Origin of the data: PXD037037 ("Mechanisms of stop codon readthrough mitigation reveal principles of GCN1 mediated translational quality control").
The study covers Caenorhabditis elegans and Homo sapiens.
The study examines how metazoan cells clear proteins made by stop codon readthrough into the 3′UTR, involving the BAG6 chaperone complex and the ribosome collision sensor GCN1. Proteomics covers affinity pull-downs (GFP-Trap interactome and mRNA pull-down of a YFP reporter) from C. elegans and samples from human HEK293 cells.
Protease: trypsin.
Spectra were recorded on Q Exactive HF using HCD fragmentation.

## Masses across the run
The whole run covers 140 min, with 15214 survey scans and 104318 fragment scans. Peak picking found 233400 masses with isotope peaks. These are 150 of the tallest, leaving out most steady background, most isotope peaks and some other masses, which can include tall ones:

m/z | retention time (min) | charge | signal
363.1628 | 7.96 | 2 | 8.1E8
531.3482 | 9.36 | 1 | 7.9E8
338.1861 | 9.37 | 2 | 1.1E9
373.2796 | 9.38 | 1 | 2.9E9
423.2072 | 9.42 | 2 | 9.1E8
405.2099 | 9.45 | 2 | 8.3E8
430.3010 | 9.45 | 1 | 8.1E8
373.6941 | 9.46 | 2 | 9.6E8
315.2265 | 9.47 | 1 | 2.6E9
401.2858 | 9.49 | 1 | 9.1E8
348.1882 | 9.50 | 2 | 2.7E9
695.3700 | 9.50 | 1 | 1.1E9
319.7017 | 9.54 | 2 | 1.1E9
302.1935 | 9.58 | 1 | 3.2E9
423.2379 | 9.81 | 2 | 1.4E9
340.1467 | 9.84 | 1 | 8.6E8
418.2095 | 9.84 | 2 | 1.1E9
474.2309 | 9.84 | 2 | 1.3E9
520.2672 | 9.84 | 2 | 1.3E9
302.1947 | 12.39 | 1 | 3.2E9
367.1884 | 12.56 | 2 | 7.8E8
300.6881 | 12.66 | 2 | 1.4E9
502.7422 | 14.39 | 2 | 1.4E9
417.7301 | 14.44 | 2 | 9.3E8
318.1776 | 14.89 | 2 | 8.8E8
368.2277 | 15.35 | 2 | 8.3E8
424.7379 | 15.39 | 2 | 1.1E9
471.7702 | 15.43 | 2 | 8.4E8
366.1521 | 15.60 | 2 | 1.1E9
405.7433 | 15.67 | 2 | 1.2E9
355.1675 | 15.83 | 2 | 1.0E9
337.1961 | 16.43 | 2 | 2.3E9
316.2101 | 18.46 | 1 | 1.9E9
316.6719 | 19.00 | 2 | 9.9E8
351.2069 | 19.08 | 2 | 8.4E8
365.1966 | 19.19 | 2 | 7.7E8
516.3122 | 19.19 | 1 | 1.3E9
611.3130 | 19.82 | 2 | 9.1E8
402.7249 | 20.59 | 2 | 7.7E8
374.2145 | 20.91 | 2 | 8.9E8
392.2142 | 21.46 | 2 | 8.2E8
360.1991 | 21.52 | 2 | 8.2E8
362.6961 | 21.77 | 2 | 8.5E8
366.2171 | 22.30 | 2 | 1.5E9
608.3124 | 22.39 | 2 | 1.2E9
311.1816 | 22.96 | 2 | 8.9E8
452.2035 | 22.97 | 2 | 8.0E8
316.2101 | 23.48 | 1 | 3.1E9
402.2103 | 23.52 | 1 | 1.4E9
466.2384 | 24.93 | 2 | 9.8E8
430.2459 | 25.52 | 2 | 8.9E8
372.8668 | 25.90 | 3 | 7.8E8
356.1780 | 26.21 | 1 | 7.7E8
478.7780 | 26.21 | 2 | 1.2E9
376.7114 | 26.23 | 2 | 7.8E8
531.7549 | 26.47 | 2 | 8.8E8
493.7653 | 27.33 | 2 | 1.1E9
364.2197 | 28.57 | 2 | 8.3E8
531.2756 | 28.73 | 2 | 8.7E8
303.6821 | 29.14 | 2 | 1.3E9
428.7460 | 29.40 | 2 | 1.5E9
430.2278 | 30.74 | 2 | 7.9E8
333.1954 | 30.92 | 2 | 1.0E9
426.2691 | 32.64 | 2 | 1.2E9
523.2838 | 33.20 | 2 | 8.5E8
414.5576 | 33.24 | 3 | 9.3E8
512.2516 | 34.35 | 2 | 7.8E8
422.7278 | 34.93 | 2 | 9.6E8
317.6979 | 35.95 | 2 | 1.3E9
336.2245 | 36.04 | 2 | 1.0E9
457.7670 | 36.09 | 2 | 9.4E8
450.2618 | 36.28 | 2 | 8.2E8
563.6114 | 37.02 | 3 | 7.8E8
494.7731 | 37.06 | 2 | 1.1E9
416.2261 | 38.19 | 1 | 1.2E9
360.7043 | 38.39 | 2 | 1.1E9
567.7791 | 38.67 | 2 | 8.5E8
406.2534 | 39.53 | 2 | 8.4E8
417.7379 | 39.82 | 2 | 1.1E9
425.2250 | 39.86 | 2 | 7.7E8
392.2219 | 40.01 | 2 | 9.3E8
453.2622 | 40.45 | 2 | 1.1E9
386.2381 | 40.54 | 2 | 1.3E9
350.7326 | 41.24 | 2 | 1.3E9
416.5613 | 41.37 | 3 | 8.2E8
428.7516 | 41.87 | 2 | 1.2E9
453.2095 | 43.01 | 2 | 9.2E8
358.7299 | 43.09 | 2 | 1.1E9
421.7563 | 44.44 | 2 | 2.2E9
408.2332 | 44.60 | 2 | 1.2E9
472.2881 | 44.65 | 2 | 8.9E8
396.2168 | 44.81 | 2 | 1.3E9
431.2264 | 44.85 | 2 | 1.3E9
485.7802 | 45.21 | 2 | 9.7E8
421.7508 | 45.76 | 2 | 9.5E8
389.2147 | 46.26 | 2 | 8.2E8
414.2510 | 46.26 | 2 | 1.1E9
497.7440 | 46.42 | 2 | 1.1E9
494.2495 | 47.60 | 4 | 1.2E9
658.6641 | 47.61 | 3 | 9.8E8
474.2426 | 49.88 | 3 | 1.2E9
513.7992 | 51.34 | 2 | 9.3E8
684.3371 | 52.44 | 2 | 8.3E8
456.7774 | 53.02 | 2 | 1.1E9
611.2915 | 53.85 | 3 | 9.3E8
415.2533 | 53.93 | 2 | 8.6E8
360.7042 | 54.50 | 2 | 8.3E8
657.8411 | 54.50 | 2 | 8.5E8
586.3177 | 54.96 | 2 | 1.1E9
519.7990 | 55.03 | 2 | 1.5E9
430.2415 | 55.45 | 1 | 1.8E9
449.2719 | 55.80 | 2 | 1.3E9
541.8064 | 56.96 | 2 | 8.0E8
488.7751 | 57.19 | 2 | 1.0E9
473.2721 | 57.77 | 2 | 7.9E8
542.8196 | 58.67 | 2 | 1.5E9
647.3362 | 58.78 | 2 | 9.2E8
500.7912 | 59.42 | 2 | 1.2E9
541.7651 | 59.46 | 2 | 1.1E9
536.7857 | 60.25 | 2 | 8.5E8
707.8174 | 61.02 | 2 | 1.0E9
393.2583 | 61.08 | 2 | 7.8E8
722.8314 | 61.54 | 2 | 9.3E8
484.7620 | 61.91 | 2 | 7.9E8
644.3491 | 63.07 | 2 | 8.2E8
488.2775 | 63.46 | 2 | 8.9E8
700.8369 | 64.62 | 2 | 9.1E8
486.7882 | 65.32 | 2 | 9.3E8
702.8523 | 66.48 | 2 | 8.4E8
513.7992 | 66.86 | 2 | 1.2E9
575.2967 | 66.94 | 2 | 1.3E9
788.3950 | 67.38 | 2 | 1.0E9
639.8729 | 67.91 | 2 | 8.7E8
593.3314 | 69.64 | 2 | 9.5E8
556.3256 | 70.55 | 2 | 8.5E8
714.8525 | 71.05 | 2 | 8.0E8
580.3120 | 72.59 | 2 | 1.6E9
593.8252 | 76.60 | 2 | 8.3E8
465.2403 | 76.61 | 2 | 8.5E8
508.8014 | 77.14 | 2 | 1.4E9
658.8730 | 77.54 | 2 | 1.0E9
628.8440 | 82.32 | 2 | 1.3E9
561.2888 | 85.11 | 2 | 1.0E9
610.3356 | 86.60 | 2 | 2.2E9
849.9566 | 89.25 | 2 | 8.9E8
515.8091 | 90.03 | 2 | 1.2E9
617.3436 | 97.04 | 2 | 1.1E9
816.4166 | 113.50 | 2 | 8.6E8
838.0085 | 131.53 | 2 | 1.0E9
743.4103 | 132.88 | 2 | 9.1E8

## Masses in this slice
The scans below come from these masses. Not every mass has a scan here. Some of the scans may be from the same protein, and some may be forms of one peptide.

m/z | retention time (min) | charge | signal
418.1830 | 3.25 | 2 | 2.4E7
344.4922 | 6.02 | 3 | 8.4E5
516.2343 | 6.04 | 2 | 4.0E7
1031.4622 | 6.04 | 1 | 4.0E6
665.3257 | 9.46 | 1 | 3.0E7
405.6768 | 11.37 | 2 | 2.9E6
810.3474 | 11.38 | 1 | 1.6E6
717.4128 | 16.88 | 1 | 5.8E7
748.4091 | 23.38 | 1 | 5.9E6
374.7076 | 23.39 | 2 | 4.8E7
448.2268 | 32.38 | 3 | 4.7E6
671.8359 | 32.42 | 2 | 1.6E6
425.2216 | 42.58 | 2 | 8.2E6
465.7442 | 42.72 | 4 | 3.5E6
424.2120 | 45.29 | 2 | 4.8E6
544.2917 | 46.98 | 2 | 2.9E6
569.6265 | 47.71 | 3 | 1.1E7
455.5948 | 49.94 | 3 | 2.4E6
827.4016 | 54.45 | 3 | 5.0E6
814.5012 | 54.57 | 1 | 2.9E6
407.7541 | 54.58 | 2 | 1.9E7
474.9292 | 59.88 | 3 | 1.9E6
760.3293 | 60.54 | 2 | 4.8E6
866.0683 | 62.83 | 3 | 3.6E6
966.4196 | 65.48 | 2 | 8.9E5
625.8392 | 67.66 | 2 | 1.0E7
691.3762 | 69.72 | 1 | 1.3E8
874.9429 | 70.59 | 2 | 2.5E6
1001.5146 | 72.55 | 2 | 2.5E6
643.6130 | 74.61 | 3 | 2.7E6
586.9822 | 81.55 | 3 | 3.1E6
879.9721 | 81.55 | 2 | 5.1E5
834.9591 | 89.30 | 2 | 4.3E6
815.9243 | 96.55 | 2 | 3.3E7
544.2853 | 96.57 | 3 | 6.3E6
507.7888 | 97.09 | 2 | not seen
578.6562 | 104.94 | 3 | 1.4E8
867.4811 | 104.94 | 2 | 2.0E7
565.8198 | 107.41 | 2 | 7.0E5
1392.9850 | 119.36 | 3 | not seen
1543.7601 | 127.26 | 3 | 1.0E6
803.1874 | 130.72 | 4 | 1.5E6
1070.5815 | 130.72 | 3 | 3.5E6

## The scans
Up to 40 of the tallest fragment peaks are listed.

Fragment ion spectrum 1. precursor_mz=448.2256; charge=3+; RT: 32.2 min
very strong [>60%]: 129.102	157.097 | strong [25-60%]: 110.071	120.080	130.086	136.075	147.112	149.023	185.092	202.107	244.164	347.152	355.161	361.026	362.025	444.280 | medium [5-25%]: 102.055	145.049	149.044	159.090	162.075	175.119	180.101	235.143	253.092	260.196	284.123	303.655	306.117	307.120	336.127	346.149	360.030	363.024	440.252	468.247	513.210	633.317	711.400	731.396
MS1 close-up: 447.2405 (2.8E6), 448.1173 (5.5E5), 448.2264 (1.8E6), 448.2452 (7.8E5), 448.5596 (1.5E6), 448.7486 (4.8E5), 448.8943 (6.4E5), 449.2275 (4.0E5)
Peak labels:
ion	m/z
imm E	102.055
imm H	110.071
y1-H2O	129.102
y1-NH3	130.086
y1	147.112
y2	260.196
y4	444.280
b4	513.210
y7	731.396
Call: LM[+15.9949]DHVGTEPSIK
P(correct): 90%
Also possible: none in contention
From: Dolichyl-diphosphooligosaccharide--protein glycosyltransferase subunit 2 (RPN2, P04844, Homo sapiens)

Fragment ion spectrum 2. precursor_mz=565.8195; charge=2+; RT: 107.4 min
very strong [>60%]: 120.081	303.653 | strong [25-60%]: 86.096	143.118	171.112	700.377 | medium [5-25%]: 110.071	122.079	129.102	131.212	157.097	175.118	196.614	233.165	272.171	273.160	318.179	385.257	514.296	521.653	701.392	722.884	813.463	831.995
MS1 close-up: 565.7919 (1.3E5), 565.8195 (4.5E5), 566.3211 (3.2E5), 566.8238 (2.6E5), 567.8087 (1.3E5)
Peak labels:
ion	m/z
imm L/I	86.096
imm F	120.081
a2	143.118
b2	171.112
y1	175.118
y2	272.171
b3	318.179
y3	385.257
y4	514.296
y5	700.377
y6	813.463
Call: GIFLWEIPR
P(correct): 99%
Also possible: none in contention
From: Zinc finger protein 189 (ZNF189, O75820, Homo sapiens)

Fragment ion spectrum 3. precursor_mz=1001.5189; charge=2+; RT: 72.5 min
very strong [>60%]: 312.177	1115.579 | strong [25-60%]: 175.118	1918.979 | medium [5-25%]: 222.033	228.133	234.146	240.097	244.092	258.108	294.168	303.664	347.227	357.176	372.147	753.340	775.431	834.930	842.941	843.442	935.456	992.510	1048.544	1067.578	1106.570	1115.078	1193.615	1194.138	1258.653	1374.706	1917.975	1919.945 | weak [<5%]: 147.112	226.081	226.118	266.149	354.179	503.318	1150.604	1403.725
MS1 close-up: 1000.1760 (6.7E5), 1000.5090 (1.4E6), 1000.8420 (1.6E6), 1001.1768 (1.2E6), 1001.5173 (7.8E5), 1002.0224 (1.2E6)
Peak labels:
ion	m/z
y1	147.112
b2-NH3	226.118
y2	234.146
y3	347.227
b3-H2O	354.179
y5	503.318
y9	775.431
y10	935.456
prec-H2O++	992.510
y11	1048.544
b9	1067.578
y13-NH3	1258.653
y14	1403.725
Call: KNENLQNLLC[+57.0215]GSGAGVISK
P(correct): 90%
Also possible: none in contention
From: Mitochondrial thiamine pyrophosphate carrier (SLC25A19, Q9HC21, Homo sapiens)

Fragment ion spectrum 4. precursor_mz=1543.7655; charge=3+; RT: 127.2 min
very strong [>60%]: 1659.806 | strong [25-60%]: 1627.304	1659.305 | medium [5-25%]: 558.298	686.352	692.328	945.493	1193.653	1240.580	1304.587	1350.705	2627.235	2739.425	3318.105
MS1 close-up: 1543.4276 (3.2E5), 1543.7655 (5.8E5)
Peak labels:
ion	m/z
b5	558.298
b6	686.352
y27++	1659.806
Call: DVVMLQTGVSM[+15.9949]MDPNHFLMIMLSRFELYQIFSTPDYGKR selected as M+3
P(correct): 20%
Also possible: DVVMLQTGVSMM[+15.9949]DPNHFLMIMLSRFELYQIFSTPDYGKR selected as M+3 - 20%; DVVMLQTGVSMMDPNHFLM[+15.9949]IMLSRFELYQIFSTPDYGKR selected as M+3 - 10%; DVVMLQTGVSMMDPNHFLMIM[+15.9949]LSRFELYQIFSTPDYGKR selected as M+3 - 10%
The peaks do not settle the modification site.
From: E3 ubiquitin-protein ligase UBR2 (UBR2, Q8IWV8, Homo sapiens), if the peptide is right

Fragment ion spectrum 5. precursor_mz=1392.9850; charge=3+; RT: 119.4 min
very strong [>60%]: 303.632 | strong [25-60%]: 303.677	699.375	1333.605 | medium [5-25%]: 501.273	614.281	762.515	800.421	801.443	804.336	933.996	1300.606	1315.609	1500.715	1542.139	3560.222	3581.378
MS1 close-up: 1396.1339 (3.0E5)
Peak labels:
ion	m/z
y4	501.273
y6	699.375
y7	800.421
y11	1300.606
b13-H2O	1315.609
b13	1333.605
y13	1500.715
Call: GLGC[+57.0215]QTLGPHNPTPPPSLDM[+15.9949]FAEELAEEELETPTPTQR selected as M+1
P(correct): 55%
Also possible: none in contention
From: CD2 antigen cytoplasmic tail-binding protein 2 (CD2BP2, O95400, Homo sapiens), if the peptide is right

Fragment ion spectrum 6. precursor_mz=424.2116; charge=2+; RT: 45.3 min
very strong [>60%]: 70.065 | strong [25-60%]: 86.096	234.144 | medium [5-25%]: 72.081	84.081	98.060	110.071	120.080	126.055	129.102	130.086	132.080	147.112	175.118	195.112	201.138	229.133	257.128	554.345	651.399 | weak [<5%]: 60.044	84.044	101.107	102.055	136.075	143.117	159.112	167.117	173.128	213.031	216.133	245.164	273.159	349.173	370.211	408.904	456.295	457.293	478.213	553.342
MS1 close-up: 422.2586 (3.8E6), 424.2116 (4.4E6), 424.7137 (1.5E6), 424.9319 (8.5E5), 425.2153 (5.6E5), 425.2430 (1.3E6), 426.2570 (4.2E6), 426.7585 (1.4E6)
Peak labels:
ion	m/z
a1	60.044
imm P	70.065
imm E-H2O	84.044
imm K-NH3	84.081
imm K	101.107
imm E	102.055
y1-H2O	129.102
y1-NH3	130.086
y1	147.112
y2-H2O	216.133
y2	234.144
a2	245.164
b2	273.159
y3	349.173
b3	370.211
y4	478.213
Call: SK[+57.0215]PEDSK
P(correct): 70%
Also possible: none in contention
From: Nck-associated protein 5 (NCKAP5, O14513, Homo sapiens), if the peptide is right

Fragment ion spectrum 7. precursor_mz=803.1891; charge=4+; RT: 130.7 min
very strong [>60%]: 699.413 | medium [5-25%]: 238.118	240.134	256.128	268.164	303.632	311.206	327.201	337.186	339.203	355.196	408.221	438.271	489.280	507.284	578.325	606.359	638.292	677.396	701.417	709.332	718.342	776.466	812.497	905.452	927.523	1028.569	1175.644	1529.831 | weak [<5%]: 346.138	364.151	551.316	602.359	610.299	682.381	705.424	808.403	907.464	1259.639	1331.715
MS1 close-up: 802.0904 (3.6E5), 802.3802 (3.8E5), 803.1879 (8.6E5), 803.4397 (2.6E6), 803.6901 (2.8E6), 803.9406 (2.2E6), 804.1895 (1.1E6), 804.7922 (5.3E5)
Peak labels:
ion	m/z
internal PTG-H2O	238.118
internal APA	240.134
internal PTG	256.128
b3	268.164
a4	311.206
internal APAP	337.186
b4	339.203
internal FTD-H2O	346.138
internal VPTG	355.196
internal FTD	364.151
internal PAPAA	408.221
internal PAAVV	438.271
y4	489.280
internal PVPTGV	551.316
b7	578.325
y5	602.359
b8	677.396
y6-NH3	682.381
y6	699.413
b9	776.466
y7	812.497
y8	927.523
y9	1028.569
y10	1175.644
y12	1331.715
y14	1529.831
Call: VAPAPAAVVPPTGPGMAPVPTGVFTDIPISNIR
P(correct): 90%
Also possible: none in contention
From: Dihydrolipoyllysine-residue acetyltransferase component of pyruvate dehydrogenase complex, mitochondrial (DLAT, P10515, Homo sapiens)

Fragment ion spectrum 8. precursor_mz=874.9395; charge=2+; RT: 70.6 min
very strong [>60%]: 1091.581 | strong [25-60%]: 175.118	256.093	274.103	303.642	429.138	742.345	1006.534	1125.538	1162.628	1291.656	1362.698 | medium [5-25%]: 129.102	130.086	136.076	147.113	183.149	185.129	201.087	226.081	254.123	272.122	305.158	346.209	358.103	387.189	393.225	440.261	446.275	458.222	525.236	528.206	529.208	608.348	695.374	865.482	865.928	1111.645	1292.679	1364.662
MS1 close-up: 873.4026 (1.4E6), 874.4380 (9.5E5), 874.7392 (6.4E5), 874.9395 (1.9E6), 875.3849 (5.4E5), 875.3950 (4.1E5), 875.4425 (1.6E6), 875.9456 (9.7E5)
Peak labels:
ion	m/z
y1	175.118
internal AL	185.129
internal AE	201.087
b3-H2O	256.093
internal AEA	272.122
b3	274.103
b4	387.189
y4	440.261
b5	458.222
y6	608.348
y7	695.374
y9	865.482
prec-H2O++	865.928
y11	1091.581
y12	1162.628
y13	1291.656
y14	1362.698
Call: DSALAEAPEGLSPAPPAR
P(correct): 99%
Also possible: none in contention
From: Ubiquitin carboxyl-terminal hydrolase 42 (USP42, Q9H9J4, Homo sapiens)

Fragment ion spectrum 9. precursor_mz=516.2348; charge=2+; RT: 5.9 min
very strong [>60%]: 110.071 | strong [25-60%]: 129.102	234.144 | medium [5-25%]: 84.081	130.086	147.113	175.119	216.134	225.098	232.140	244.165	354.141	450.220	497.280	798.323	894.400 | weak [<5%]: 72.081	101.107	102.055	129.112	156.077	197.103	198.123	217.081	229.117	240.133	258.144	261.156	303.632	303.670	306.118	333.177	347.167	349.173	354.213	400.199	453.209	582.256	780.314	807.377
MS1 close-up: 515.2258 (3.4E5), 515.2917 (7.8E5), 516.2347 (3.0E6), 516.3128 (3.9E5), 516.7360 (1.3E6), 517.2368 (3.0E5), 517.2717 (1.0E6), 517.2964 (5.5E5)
Peak labels:
ion	m/z
imm V	72.081
imm K-NH3	84.081
imm K	101.107
imm E	102.055
imm H	110.071
y1-H2O	129.102
y1-NH3	130.086
y1	147.113
a2	197.103
y2-H2O	216.134
internal SE	217.081
b2	225.098
internal EV	229.117
y2	234.144
y3	349.173
b3	354.141
y4	450.220
b4	453.209
b5	582.256
b7-H2O	780.314
b7	798.323
y7	807.377
y8	894.400
Call: HSEVETDSK
P(correct): 99%
Also possible: none in contention
From: Cell growth-regulating nucleolar protein (LYAR, Q9NX58, Homo sapiens)

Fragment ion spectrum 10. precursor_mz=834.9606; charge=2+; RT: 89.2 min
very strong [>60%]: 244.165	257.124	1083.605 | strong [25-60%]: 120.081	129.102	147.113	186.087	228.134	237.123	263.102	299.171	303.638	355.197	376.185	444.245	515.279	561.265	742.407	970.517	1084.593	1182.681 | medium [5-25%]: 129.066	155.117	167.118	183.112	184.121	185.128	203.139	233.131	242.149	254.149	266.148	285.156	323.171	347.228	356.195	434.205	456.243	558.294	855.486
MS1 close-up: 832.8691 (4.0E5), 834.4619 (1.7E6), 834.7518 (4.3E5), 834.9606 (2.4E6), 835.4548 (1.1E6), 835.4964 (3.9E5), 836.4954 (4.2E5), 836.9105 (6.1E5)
Peak labels:
ion	m/z
y1-H2O	129.102
y1	147.113
b2	228.134
y2	244.165
y3-H2O	355.197
b4	456.243
b10	1182.681
Call: QVDIEKELVKNEPK
P(correct): 55%
Also possible: none in contention
From: SSD domain-containing protein (ptr-20, Q9NAB5, Caenorhabditis elegans), if the peptide is right

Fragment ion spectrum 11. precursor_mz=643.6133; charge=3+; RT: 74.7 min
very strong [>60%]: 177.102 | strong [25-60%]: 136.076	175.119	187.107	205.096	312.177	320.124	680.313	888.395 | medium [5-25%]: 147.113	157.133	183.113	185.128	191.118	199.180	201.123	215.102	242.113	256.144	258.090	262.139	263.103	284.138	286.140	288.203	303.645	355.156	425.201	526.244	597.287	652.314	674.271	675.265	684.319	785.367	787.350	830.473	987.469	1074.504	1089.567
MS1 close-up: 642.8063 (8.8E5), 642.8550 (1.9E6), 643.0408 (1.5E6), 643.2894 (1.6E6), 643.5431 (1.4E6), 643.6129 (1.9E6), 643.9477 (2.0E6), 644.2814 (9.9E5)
Peak labels:
ion	m/z
y1	175.119
a2	177.102
internal VT-H2O	183.113
internal SV	187.107
internal VT	201.123
b2	205.096
internal DV	215.102
internal FD	263.103
internal DVA	286.140
y2	312.177
b3	320.124
y5	674.271
y6	787.350
y7	888.395
y8	987.469
y9	1074.504
Call: GFDVASM[+15.9949]MSVTLSC[+57.0215]DHR
P(correct): 50%
Also possible: GFDVASMM[+15.9949]SVTLSC[+57.0215]DHR - 45%
The peaks do not settle the modification site.
From: Dihydrolipoyllysine-residue acetyltransferase component of pyruvate dehydrogenase complex, mitochondrial (DLAT, P10515, Homo sapiens)
Probably mixed in: RDAEAHPWLSDYDDLTSATYDK (4+), giving y1 147.113, y2 262.139, y3 425.201, y5 597.287, b6 680.313, y6 684.319, y7 785.367

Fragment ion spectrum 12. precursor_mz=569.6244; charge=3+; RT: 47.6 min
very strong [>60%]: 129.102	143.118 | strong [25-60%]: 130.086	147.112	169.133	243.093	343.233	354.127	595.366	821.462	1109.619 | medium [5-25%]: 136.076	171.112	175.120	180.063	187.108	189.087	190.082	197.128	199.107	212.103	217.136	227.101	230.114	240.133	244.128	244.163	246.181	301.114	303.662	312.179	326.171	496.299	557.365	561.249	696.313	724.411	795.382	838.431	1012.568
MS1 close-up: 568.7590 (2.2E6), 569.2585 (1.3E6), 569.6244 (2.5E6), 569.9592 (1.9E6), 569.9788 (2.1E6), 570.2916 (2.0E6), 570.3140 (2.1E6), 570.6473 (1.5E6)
Peak labels:
ion	m/z
y1	175.120
a2	189.087
y2	312.179
y4	496.299
b5	561.249
y5	595.366
y6	724.411
y7	821.462
Call: DTGK[+58.0055]TPVEPEVAIHR
P(correct): 70%
Also possible: none in contention
From: Small ribosomal subunit protein uS10 (RPS20, P60866, Homo sapiens), if the peptide is right

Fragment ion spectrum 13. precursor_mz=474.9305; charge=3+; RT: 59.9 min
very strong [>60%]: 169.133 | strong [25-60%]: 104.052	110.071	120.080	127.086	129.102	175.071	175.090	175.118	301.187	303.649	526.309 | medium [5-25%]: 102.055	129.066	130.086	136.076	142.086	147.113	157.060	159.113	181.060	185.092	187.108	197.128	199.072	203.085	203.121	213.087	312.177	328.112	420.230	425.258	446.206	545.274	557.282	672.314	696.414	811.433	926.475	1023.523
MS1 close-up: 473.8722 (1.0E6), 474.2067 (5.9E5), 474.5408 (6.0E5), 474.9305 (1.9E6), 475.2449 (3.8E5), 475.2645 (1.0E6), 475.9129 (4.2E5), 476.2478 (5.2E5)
Peak labels:
ion	m/z
imm M	104.052
imm H	110.071
y1-H2O	129.102
y1-NH3	130.086
y1	147.113
a1	159.113
y2-NH3	187.108
y3	301.187
b3	446.206
b4	545.274
Call: K[+58.0055]QMVIDVLHPGK
P(correct): 40%
Also possible: none in contention
From: Small ribosomal subunit protein eS24 (RPS24, P62847, Homo sapiens), if the peptide is right

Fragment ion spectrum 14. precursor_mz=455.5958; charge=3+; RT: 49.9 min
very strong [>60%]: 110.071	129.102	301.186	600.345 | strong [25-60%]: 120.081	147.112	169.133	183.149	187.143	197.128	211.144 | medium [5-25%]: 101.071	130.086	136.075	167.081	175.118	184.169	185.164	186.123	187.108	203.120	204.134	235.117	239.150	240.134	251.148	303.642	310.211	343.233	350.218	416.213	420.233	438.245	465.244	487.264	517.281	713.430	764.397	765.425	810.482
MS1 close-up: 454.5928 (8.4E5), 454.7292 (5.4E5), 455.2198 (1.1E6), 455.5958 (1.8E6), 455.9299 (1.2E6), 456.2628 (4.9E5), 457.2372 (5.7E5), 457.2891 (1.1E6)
Peak labels:
ion	m/z
imm Q	101.071
imm H	110.071
b2-H2O++	120.081
y1-H2O	129.102
y1-NH3	130.086
y1	147.112
y2-H2O	186.123
y2-NH3	187.108
y2	204.134
internal HP	235.117
b2-H2O	239.150
b2-NH3	240.134
internal LH	251.148
y3	301.186
internal VLH	350.218
y4-H2O	420.233
y4	438.245
internal DVLH	465.244
b4	487.264
b5	600.345
y7	765.425
Call: KQMVIDVLHPGK
P(correct): 99%
Also possible: none in contention
From: Small ribosomal subunit protein eS24 (RPS24, P62847, Homo sapiens)

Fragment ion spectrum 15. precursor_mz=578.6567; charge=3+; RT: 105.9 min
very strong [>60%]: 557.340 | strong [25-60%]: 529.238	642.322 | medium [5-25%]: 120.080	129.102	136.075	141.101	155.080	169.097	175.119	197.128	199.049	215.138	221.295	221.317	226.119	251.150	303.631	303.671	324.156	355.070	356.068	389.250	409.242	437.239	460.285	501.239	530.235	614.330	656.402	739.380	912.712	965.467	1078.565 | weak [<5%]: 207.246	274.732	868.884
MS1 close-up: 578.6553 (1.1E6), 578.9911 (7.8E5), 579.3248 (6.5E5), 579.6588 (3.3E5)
Peak labels:
ion	m/z
imm Y	136.075
internal PA-CO	141.101
internal PA	169.097
y1	175.119
internal VP	197.128
internal TL	215.138
internal LH	251.150
internal PPE	324.156
y3	389.250
internal LPPE	437.239
y4	460.285
b4	529.238
y5	557.340
a5	614.330
b5	642.322
y6	656.402
b6	739.380
b8	965.467
b9	1078.565
Call: DYLHLPPEIVPATLR
P(correct): 99%
Also possible: none in contention
From: Small ribosomal subunit protein eS10 (RPS10, P46783, Homo sapiens)

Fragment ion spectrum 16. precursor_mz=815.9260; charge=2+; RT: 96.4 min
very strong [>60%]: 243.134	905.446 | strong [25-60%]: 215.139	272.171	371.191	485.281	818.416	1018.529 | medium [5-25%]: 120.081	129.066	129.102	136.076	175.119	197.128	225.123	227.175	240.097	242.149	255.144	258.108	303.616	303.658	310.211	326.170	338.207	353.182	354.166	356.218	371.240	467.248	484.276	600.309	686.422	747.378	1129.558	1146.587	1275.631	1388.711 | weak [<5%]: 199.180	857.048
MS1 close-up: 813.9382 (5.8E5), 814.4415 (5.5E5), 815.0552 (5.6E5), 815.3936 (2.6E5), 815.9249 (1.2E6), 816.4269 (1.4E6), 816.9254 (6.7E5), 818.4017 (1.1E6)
Peak labels:
ion	m/z
imm F	120.081
y1	175.119
internal VP	197.128
internal LL-CO	199.180
a2	215.139
b2-H2O	225.123
internal LL	227.175
internal EQ-H2O	240.097
internal QI	242.149
b2	243.134
y2-NH3	255.144
internal EQ	258.108
y2	272.171
b3-H2O	338.207
internal LEQ-H2O	353.182
b3	356.218
internal LEQ	371.191
y3	371.240
b4-H2O	467.248
internal LLEQ	484.276
y4	485.281
y5	600.309
y6	747.378
y7	818.416
y8	905.446
y9	1018.529
y11	1275.631
y12	1388.711
Call: ELLEQISAFDNVPR
P(correct): 99%
Also possible: none in contention
From: Cell growth-regulating nucleolar protein (LYAR, Q9NX58, Homo sapiens)

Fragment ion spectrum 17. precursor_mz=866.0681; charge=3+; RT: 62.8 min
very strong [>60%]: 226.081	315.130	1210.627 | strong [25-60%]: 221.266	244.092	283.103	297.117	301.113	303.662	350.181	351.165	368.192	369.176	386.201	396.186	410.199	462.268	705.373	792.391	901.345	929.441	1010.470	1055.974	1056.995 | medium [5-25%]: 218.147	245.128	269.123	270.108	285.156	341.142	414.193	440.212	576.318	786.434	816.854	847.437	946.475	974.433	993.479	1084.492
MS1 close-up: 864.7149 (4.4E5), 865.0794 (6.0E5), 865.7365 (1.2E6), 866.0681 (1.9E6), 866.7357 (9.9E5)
Peak labels:
ion	m/z
y2	218.147
b2-H2O	226.081
b2	244.092
internal PF	245.128
internal PDG	270.108
b3-H2O	283.103
internal NGL	285.156
b3	301.113
internal ENP	341.142
a4	386.201
b4-H2O	396.186
b4	414.193
y4	462.268
y5	576.318
y7	792.391
y8	929.441
y20++	1055.974
y11	1210.627
Call: ENGLAPDGASC[+57.0215]QGQPALHSENPFAK selected as M+1
P(correct): 90%
Also possible: none in contention
From: Ubiquitin carboxyl-terminal hydrolase 42 (USP42, Q9H9J4, Homo sapiens)

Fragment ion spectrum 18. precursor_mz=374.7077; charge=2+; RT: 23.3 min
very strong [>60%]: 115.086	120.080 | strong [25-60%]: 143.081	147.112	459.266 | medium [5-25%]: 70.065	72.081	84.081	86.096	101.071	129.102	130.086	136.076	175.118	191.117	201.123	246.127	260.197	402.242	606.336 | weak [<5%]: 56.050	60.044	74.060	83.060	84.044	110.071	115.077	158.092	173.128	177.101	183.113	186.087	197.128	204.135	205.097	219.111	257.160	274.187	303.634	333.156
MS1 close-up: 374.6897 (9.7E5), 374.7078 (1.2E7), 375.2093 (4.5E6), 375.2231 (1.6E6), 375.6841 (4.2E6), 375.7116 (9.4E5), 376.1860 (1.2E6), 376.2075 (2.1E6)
Peak labels:
ion	m/z
imm V	72.081
imm Q-NH3	84.044
imm Q	101.071
a2	115.086
imm F	120.080
b2	143.081
y1-NH3	158.092
y1	175.118
internal FG-CO	177.101
internal GQ	186.087
internal AF-CO	191.117
internal FG	205.097
internal AF	219.111
y2-NH3	257.160
y2	274.187
internal FGQ	333.156
y3	402.242
y4	459.266
y5	606.336
Call: AAFGQVR
P(correct): 99%
Also possible: none in contention
From: Mitochondrial thiamine pyrophosphate carrier (SLC25A19, Q9HC21, Homo sapiens)

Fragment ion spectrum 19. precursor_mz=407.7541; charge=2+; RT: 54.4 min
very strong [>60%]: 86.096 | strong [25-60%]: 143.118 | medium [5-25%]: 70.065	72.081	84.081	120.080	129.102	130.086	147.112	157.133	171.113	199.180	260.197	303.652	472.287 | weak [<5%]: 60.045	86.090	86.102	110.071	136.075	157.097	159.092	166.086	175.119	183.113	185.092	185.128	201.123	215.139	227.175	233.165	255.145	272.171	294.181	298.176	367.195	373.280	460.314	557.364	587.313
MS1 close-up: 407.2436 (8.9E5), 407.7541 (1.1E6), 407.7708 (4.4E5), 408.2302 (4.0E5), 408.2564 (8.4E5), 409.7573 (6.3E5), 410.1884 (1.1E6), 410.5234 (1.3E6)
Peak labels:
ion	m/z
imm S	60.045
imm P	70.065
imm K-NH3	84.081
imm L/I	86.096
y1-H2O	129.102
y1-NH3	130.086
a2	143.118
y1	147.112
internal SP-CO	157.097
b2	171.113
internal LS-H2O	183.113
internal SP	185.092
internal LL-CO	199.180
internal LS	201.123
internal LL	227.175
y2	260.197
internal LSP	298.176
y3	373.280
y4	460.314
y5	557.364
Call: GLSPSLLK
P(correct): 99%
Also possible: none in contention
From: Mitochondrial thiamine pyrophosphate carrier (SLC25A19, Q9HC21, Homo sapiens)

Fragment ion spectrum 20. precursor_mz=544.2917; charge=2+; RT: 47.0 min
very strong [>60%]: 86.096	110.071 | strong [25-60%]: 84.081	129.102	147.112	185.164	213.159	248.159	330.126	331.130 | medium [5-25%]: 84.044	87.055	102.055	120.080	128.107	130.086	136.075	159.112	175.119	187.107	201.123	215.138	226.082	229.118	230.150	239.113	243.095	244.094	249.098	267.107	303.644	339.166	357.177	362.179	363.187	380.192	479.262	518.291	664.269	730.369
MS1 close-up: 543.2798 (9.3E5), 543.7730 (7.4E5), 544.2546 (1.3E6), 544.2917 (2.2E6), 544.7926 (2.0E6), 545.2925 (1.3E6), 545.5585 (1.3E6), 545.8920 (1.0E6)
Peak labels:
ion	m/z
imm E-H2O	84.044
imm K-NH3	84.081
imm L/I	86.096
imm E	102.055
imm H	110.071
imm F	120.080
y1-H2O	129.102
y1-NH3	130.086
y1	147.112
internal LV-CO	185.164
internal LV	213.159
y2-H2O	230.150
a2	239.113
y2	248.159
b2-H2O	249.098
b2	267.107
b3-H2O	362.179
y3	363.187
b3	380.192
b4	479.262
Call: HELVFVDTK
P(correct): 99%
Also possible: none in contention
From: Zinc finger and BTB domain-containing protein 11 (ZBTB11, O95625, Homo sapiens)

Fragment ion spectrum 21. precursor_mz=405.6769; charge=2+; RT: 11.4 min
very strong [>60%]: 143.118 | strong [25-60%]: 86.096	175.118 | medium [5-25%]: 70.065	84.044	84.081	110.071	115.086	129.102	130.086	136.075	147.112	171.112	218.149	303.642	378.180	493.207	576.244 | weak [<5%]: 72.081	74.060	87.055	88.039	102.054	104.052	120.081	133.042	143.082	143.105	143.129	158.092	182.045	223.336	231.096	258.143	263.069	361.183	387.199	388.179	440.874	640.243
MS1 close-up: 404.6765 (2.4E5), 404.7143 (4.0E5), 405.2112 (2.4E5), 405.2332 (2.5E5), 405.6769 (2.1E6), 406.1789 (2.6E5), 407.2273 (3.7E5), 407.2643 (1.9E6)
Peak labels:
ion	m/z
imm K-NH3	84.081
imm L/I	86.096
imm D	88.039
imm M	104.052
y1-H2O	129.102
y1-NH3	130.086
imm C(cam)	133.042
a2	143.118
y1	147.112
b2	171.112
y2	218.149
internal M[+15.9949]D	263.069
y3	378.180
y4	493.207
y5-CH4SO	576.244
y5	640.243
Call: GLM[+15.9949]DC[+57.0215]AK
P(correct): 99%
Also possible: none in contention
From: Mitochondrial thiamine pyrophosphate carrier (SLC25A19, Q9HC21, Homo sapiens)

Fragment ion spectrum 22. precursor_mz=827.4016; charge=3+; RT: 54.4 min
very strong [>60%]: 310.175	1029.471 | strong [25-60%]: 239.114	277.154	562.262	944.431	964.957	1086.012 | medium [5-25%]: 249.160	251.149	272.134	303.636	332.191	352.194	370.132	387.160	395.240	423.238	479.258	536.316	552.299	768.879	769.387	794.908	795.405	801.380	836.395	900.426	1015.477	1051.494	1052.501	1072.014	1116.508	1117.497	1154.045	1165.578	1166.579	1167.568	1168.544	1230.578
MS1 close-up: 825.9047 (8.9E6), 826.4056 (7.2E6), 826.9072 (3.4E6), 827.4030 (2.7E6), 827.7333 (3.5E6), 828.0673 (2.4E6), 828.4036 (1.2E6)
Peak labels:
ion	m/z
internal IY-CO	249.160
b2	272.134
internal IY	277.154
y2	310.175
b3-NH3	370.132
b3	387.160
y4	552.299
y9++	562.262
y13++	768.879
y13++ isotope	769.387
b15++	836.395
b16++	900.426
b8	944.431
b17++	964.957
b18++	1029.471
b19++	1086.012
Call: DRDLVTEDTGVRNEAQEEIYK
P(correct): 99%
Also possible: none in contention
From: Nucleolar GTP-binding protein 2 (GNL2, Q13823, Homo sapiens)

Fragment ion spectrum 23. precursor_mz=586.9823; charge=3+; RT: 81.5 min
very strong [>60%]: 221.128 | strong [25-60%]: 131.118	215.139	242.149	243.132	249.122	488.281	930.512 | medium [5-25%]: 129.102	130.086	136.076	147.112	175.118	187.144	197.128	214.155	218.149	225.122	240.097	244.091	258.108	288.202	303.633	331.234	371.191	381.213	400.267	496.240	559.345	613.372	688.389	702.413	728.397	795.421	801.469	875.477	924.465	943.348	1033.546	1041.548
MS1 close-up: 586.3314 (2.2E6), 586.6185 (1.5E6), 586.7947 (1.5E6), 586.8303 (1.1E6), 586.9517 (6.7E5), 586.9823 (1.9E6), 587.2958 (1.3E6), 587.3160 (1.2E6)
Compared with scan 16, the neutral mass is about 128.09 Da heavier. The peaks in common include that scan's b2. Moved by the same mass: scan 16's y2 to 400.267 (y3 here), y4 to 613.372 (y5 here), y5 to 728.397 (y6 here), y6 to 875.477 (y7 here), y8 to 1033.546 (y9 here).
Peak labels:
ion	m/z
y1-H2O	129.102
y1-NH3	130.086
y1	147.112
a2	215.139
b2-H2O	225.122
b2	243.132
internal LEQ	371.191
y3	400.267
y5	613.372
y6	728.397
b7-H2O	795.421
y7	875.477
y9	1033.546
Call: ELLEQISAFDNVPRK
P(correct): 99%
Also possible: none in contention
From: Cell growth-regulating nucleolar protein (LYAR, Q9NX58, Homo sapiens)

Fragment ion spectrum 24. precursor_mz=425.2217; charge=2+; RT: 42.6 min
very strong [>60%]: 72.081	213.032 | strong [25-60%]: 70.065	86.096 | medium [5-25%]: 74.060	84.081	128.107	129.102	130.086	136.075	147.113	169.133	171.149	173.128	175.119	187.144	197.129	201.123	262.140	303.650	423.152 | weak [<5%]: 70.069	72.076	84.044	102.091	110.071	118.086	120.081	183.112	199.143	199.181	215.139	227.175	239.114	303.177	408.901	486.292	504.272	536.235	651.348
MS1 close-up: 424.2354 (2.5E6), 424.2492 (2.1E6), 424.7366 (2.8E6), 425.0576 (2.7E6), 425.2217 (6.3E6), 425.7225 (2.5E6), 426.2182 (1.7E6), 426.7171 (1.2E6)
Peak labels:
ion	m/z
imm E-H2O	84.044
imm K-NH3	84.081
imm L/I	86.096
y1-H2O	129.102
y1-NH3	130.086
y1	147.113
a2	173.128
b2-H2O	183.112
b2	201.123
y4	536.235
Call: SLLEMEK
P(correct): 25%
Also possible: LSMEIEK - 10%
Another sequence also explains some of the peaks.
From: Protein phosphatase 1 regulatory subunit 12A (PPP1R12A, O14974, Homo sapiens), if the peptide is right

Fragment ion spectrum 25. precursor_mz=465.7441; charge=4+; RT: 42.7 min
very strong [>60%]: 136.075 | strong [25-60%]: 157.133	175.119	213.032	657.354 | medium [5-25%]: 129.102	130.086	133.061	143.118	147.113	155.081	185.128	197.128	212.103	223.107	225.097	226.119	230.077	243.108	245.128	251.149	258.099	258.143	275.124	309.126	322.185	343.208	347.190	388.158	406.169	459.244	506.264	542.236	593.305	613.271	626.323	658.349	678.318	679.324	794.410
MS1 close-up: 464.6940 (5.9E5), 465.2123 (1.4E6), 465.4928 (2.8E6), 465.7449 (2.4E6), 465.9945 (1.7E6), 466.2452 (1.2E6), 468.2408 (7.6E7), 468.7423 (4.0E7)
Peak labels:
ion	m/z
b2++	129.102
y1-NH3	130.086
y1	147.113
b11++	679.324
Call: KKPELQC[+57.0215]ETENELIK selected as M+1
P(correct): 45%
Also possible: none in contention
From: Nck-associated protein 5 (NCKAP5, O14513, Homo sapiens), if the peptide is right

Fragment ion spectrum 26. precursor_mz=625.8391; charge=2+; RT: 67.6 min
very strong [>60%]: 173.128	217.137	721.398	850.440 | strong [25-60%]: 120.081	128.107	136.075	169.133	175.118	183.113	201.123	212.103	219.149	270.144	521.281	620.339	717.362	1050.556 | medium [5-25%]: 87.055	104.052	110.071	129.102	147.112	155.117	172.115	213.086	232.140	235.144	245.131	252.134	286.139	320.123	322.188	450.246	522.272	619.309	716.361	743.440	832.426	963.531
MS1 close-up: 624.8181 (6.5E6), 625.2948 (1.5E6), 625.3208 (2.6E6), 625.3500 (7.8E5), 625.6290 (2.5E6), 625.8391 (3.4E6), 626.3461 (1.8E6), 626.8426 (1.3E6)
Peak labels:
ion	m/z
imm F	120.081
a2	173.128
y1	175.118
b2-H2O	183.113
b2	201.123
b3-H2O	270.144
y2	322.188
y3	450.246
y4	521.281
y6	721.398
y7-H2O	832.426
y7	850.440
y8	963.531
y9	1050.556
Call: VTSLETVAQFR
P(correct): 99%
Also possible: none in contention
From: Ubiquitin carboxyl-terminal hydrolase 42 (USP42, Q9H9J4, Homo sapiens)

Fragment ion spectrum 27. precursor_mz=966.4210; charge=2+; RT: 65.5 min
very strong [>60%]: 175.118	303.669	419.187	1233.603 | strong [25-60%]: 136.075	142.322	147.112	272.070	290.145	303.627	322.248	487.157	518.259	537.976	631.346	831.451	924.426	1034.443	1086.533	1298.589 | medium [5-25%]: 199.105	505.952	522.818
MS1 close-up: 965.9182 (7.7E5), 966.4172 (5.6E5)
Peak labels:
ion	m/z
y1	175.118
b2-NH3	272.070
y2	290.145
y3	419.187
b4-H2O	487.157
y4	518.259
y5	631.346
y7	831.451
y10-CH4SO	1086.533
y11-CH4SO	1233.603
Call: QC[+57.0215]TDQFGM[+15.9949]DTVLVEDR selected as M+2
P(correct): 90%
Also possible: none in contention
From: Glycosaminoglycan xylosylkinase (FAM20B, O75063, Homo sapiens)

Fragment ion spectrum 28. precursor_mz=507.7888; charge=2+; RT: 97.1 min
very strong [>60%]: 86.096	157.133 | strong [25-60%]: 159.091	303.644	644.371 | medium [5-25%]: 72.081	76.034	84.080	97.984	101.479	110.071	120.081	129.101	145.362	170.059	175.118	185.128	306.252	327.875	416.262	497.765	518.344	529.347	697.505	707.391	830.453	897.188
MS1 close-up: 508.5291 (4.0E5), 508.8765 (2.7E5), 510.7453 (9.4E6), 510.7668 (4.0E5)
Peak labels:
ion	m/z
imm L/I	86.096
a2	157.133
imm W	159.091
y1	175.118
b2	185.128
y3	416.262
y4	529.347
y5	644.371
y6	830.453
Call: AIWDLLQR
P(correct): 99%
Also possible: none in contention
From: Phospholipid-transporting ATPase ABCA3 (ABCA3, Q99758, Homo sapiens)

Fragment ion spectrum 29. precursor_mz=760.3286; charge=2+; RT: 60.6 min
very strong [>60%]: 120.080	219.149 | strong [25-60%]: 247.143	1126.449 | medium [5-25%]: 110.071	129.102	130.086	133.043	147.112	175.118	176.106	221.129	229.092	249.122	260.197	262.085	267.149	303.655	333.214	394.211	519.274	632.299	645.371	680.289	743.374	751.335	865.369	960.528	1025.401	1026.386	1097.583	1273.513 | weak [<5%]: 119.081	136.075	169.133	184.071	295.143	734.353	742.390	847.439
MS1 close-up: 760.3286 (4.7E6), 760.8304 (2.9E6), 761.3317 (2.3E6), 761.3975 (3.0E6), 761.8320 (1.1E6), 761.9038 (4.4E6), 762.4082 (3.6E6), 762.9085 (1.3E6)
Peak labels:
ion	m/z
imm F	120.080
y1-H2O	129.102
y1-NH3	130.086
imm C(cam)	133.043
y1	147.112
a2	219.149
internal FT-CO	221.129
b2	247.143
internal FT	249.122
internal TC[+57.0215]	262.085
internal FF-CO	267.149
internal FF	295.143
y3	333.214
b3	394.211
y5	519.274
y8	865.369
y9	1025.401
y10	1126.449
y11	1273.513
Call: VFFTC[+57.0215]N[+0.9840]AC[+57.0215]GESVK
P(correct): 40%
Also possible: none in contention
From: Cell growth-regulating nucleolar protein (LYAR, Q9NX58, Homo sapiens), if the peptide is right

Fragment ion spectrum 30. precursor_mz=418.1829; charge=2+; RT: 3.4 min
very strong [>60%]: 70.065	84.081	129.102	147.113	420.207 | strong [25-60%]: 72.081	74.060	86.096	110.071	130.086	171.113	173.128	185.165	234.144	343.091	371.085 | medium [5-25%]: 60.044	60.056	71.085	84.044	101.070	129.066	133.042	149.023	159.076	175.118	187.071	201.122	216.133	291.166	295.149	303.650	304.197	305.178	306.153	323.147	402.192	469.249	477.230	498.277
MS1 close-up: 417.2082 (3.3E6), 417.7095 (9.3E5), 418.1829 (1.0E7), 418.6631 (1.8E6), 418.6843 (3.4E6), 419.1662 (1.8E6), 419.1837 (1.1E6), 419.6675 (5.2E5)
Peak labels:
ion	m/z
imm S	60.044
imm P	70.065
a1	74.060
imm E-H2O	84.044
imm K-NH3	84.081
y1-H2O	129.102
y1-NH3	130.086
imm C(cam)	133.042
y1	147.113
a2	171.113
y2-H2O	216.133
y2	234.144
y3	291.166
y4	420.207
y5	477.230
Call: TPC[+57.0215]GEGSK
P(correct): 99%
Also possible: none in contention
From: Small ribosomal subunit protein uS10 (RPS20, P60866, Homo sapiens)

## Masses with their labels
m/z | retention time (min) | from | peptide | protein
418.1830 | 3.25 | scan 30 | TPC[+57.0215]GEGSK | RPS20
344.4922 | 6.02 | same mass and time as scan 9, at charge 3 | HSEVETDSK | LYAR
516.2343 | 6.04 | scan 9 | HSEVETDSK | LYAR
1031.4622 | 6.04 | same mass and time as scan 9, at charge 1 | HSEVETDSK | LYAR
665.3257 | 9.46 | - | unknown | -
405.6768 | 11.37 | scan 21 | GLM[+15.9949]DC[+57.0215]AK | SLC25A19
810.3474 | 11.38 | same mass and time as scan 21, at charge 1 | GLM[+15.9949]DC[+57.0215]AK | SLC25A19
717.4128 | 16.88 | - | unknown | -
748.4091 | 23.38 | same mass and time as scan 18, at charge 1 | AAFGQVR | SLC25A19
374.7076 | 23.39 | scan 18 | AAFGQVR | SLC25A19
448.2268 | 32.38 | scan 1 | LM[+15.9949]DHVGTEPSIK | RPN2
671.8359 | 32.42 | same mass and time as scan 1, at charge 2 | LM[+15.9949]DHVGTEPSIK | RPN2
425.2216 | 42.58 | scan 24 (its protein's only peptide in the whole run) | SLLEMEK (only a guess) | PPP1R12A, if the peptide is right (rests on one peptide)
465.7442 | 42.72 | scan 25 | KKPELQC[+57.0215]ETENELIK selected as M+1 (only a guess) | NCKAP5, if the peptide is right
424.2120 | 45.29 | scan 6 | SK[+57.0215]PEDSK (uncertain) | NCKAP5, if the peptide is right
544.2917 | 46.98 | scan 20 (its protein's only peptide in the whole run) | HELVFVDTK | ZBTB11 (rests on one peptide)
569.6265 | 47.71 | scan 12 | DTGK[+58.0055]TPVEPEVAIHR (uncertain) | RPS20, if the peptide is right
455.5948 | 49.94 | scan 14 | KQMVIDVLHPGK | RPS24
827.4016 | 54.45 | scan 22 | DRDLVTEDTGVRNEAQEEIYK | GNL2
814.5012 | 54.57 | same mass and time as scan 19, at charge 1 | GLSPSLLK | SLC25A19
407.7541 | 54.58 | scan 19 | GLSPSLLK | SLC25A19
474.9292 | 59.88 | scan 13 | K[+58.0055]QMVIDVLHPGK (only a guess) | RPS24, if the peptide is right
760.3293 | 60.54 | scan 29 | VFFTC[+57.0215]N[+0.9840]AC[+57.0215]GESVK (only a guess) | LYAR, if the peptide is right
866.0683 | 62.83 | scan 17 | ENGLAPDGASC[+57.0215]QGQPALHSENPFAK selected as M+1 | USP42
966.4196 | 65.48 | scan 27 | QC[+57.0215]TDQFGM[+15.9949]DTVLVEDR selected as M+2 | FAM20B
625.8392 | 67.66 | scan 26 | VTSLETVAQFR | USP42
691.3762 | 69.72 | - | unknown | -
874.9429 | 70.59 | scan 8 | DSALAEAPEGLSPAPPAR | USP42
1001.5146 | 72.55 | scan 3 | KNENLQNLLC[+57.0215]GSGAGVISK | SLC25A19
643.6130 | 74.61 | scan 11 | GFDVASM[+15.9949]MSVTLSC[+57.0215]DHR (site uncertain) | DLAT
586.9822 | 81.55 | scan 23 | ELLEQISAFDNVPRK | LYAR
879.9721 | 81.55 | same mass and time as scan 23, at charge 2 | ELLEQISAFDNVPRK | LYAR
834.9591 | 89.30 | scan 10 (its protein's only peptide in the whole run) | QVDIEKELVKNEPK (uncertain) | ptr-20, if the peptide is right (rests on one peptide)
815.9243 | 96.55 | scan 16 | ELLEQISAFDNVPR | LYAR
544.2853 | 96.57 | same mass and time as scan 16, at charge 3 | ELLEQISAFDNVPR | LYAR
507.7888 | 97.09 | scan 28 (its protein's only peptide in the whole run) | AIWDLLQR | ABCA3 (rests on one peptide)
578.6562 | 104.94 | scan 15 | DYLHLPPEIVPATLR | RPS10
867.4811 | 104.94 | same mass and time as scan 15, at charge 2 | DYLHLPPEIVPATLR | RPS10
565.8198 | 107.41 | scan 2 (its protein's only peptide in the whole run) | GIFLWEIPR | ZNF189 (rests on one peptide)
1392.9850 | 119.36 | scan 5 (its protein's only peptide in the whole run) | GLGC[+57.0215]QTLGPHNPTPPPSLDM[+15.9949]FAEELAEEELETPTPTQR selected as M+1 (uncertain) | CD2BP2, if the peptide is right (rests on one peptide)
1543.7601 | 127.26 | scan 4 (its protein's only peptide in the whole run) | DVVMLQTGVSM[+15.9949]MDPNHFLMIMLSRFELYQIFSTPDYGKR selected as M+3 (only a guess) | UBR2, if the peptide is right (rests on one peptide)
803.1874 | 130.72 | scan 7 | VAPAPAAVVPPTGPGMAPVPTGVFTDIPISNIR | DLAT
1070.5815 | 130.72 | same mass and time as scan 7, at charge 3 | VAPAPAAVVPPTGPGMAPVPTGVFTDIPISNIR | DLAT

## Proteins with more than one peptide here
- Scans 3, 18, 19 and 21: 4 peptides of Mitochondrial thiamine pyrophosphate carrier (SLC25A19, Q9HC21, Homo sapiens). These scans cover residues 213-231, 254-260, 264-270 and 284-291 of its 320 residues.
- Scans 7 and 11: 2 peptides of Dihydrolipoyllysine-residue acetyltransferase component of pyruvate dehydrogenase complex, mitochondrial (DLAT, P10515, Homo sapiens). These scans cover residues 397-429 and 605-621 of its 647 residues.
- Scans 8, 17 and 26: 3 peptides of Ubiquitin carboxyl-terminal hydrolase 42 (USP42, Q9H9J4, Homo sapiens). These scans cover residues 671-695, 845-862 and 1261-1271 of its 1324 residues.
- Scans 9, 16 and 23: 3 peptides of Cell growth-regulating nucleolar protein (LYAR, Q9NX58, Homo sapiens). These scans cover residues 96-110 and 275-283 of its 379 residues. Scan 29 may belong here too.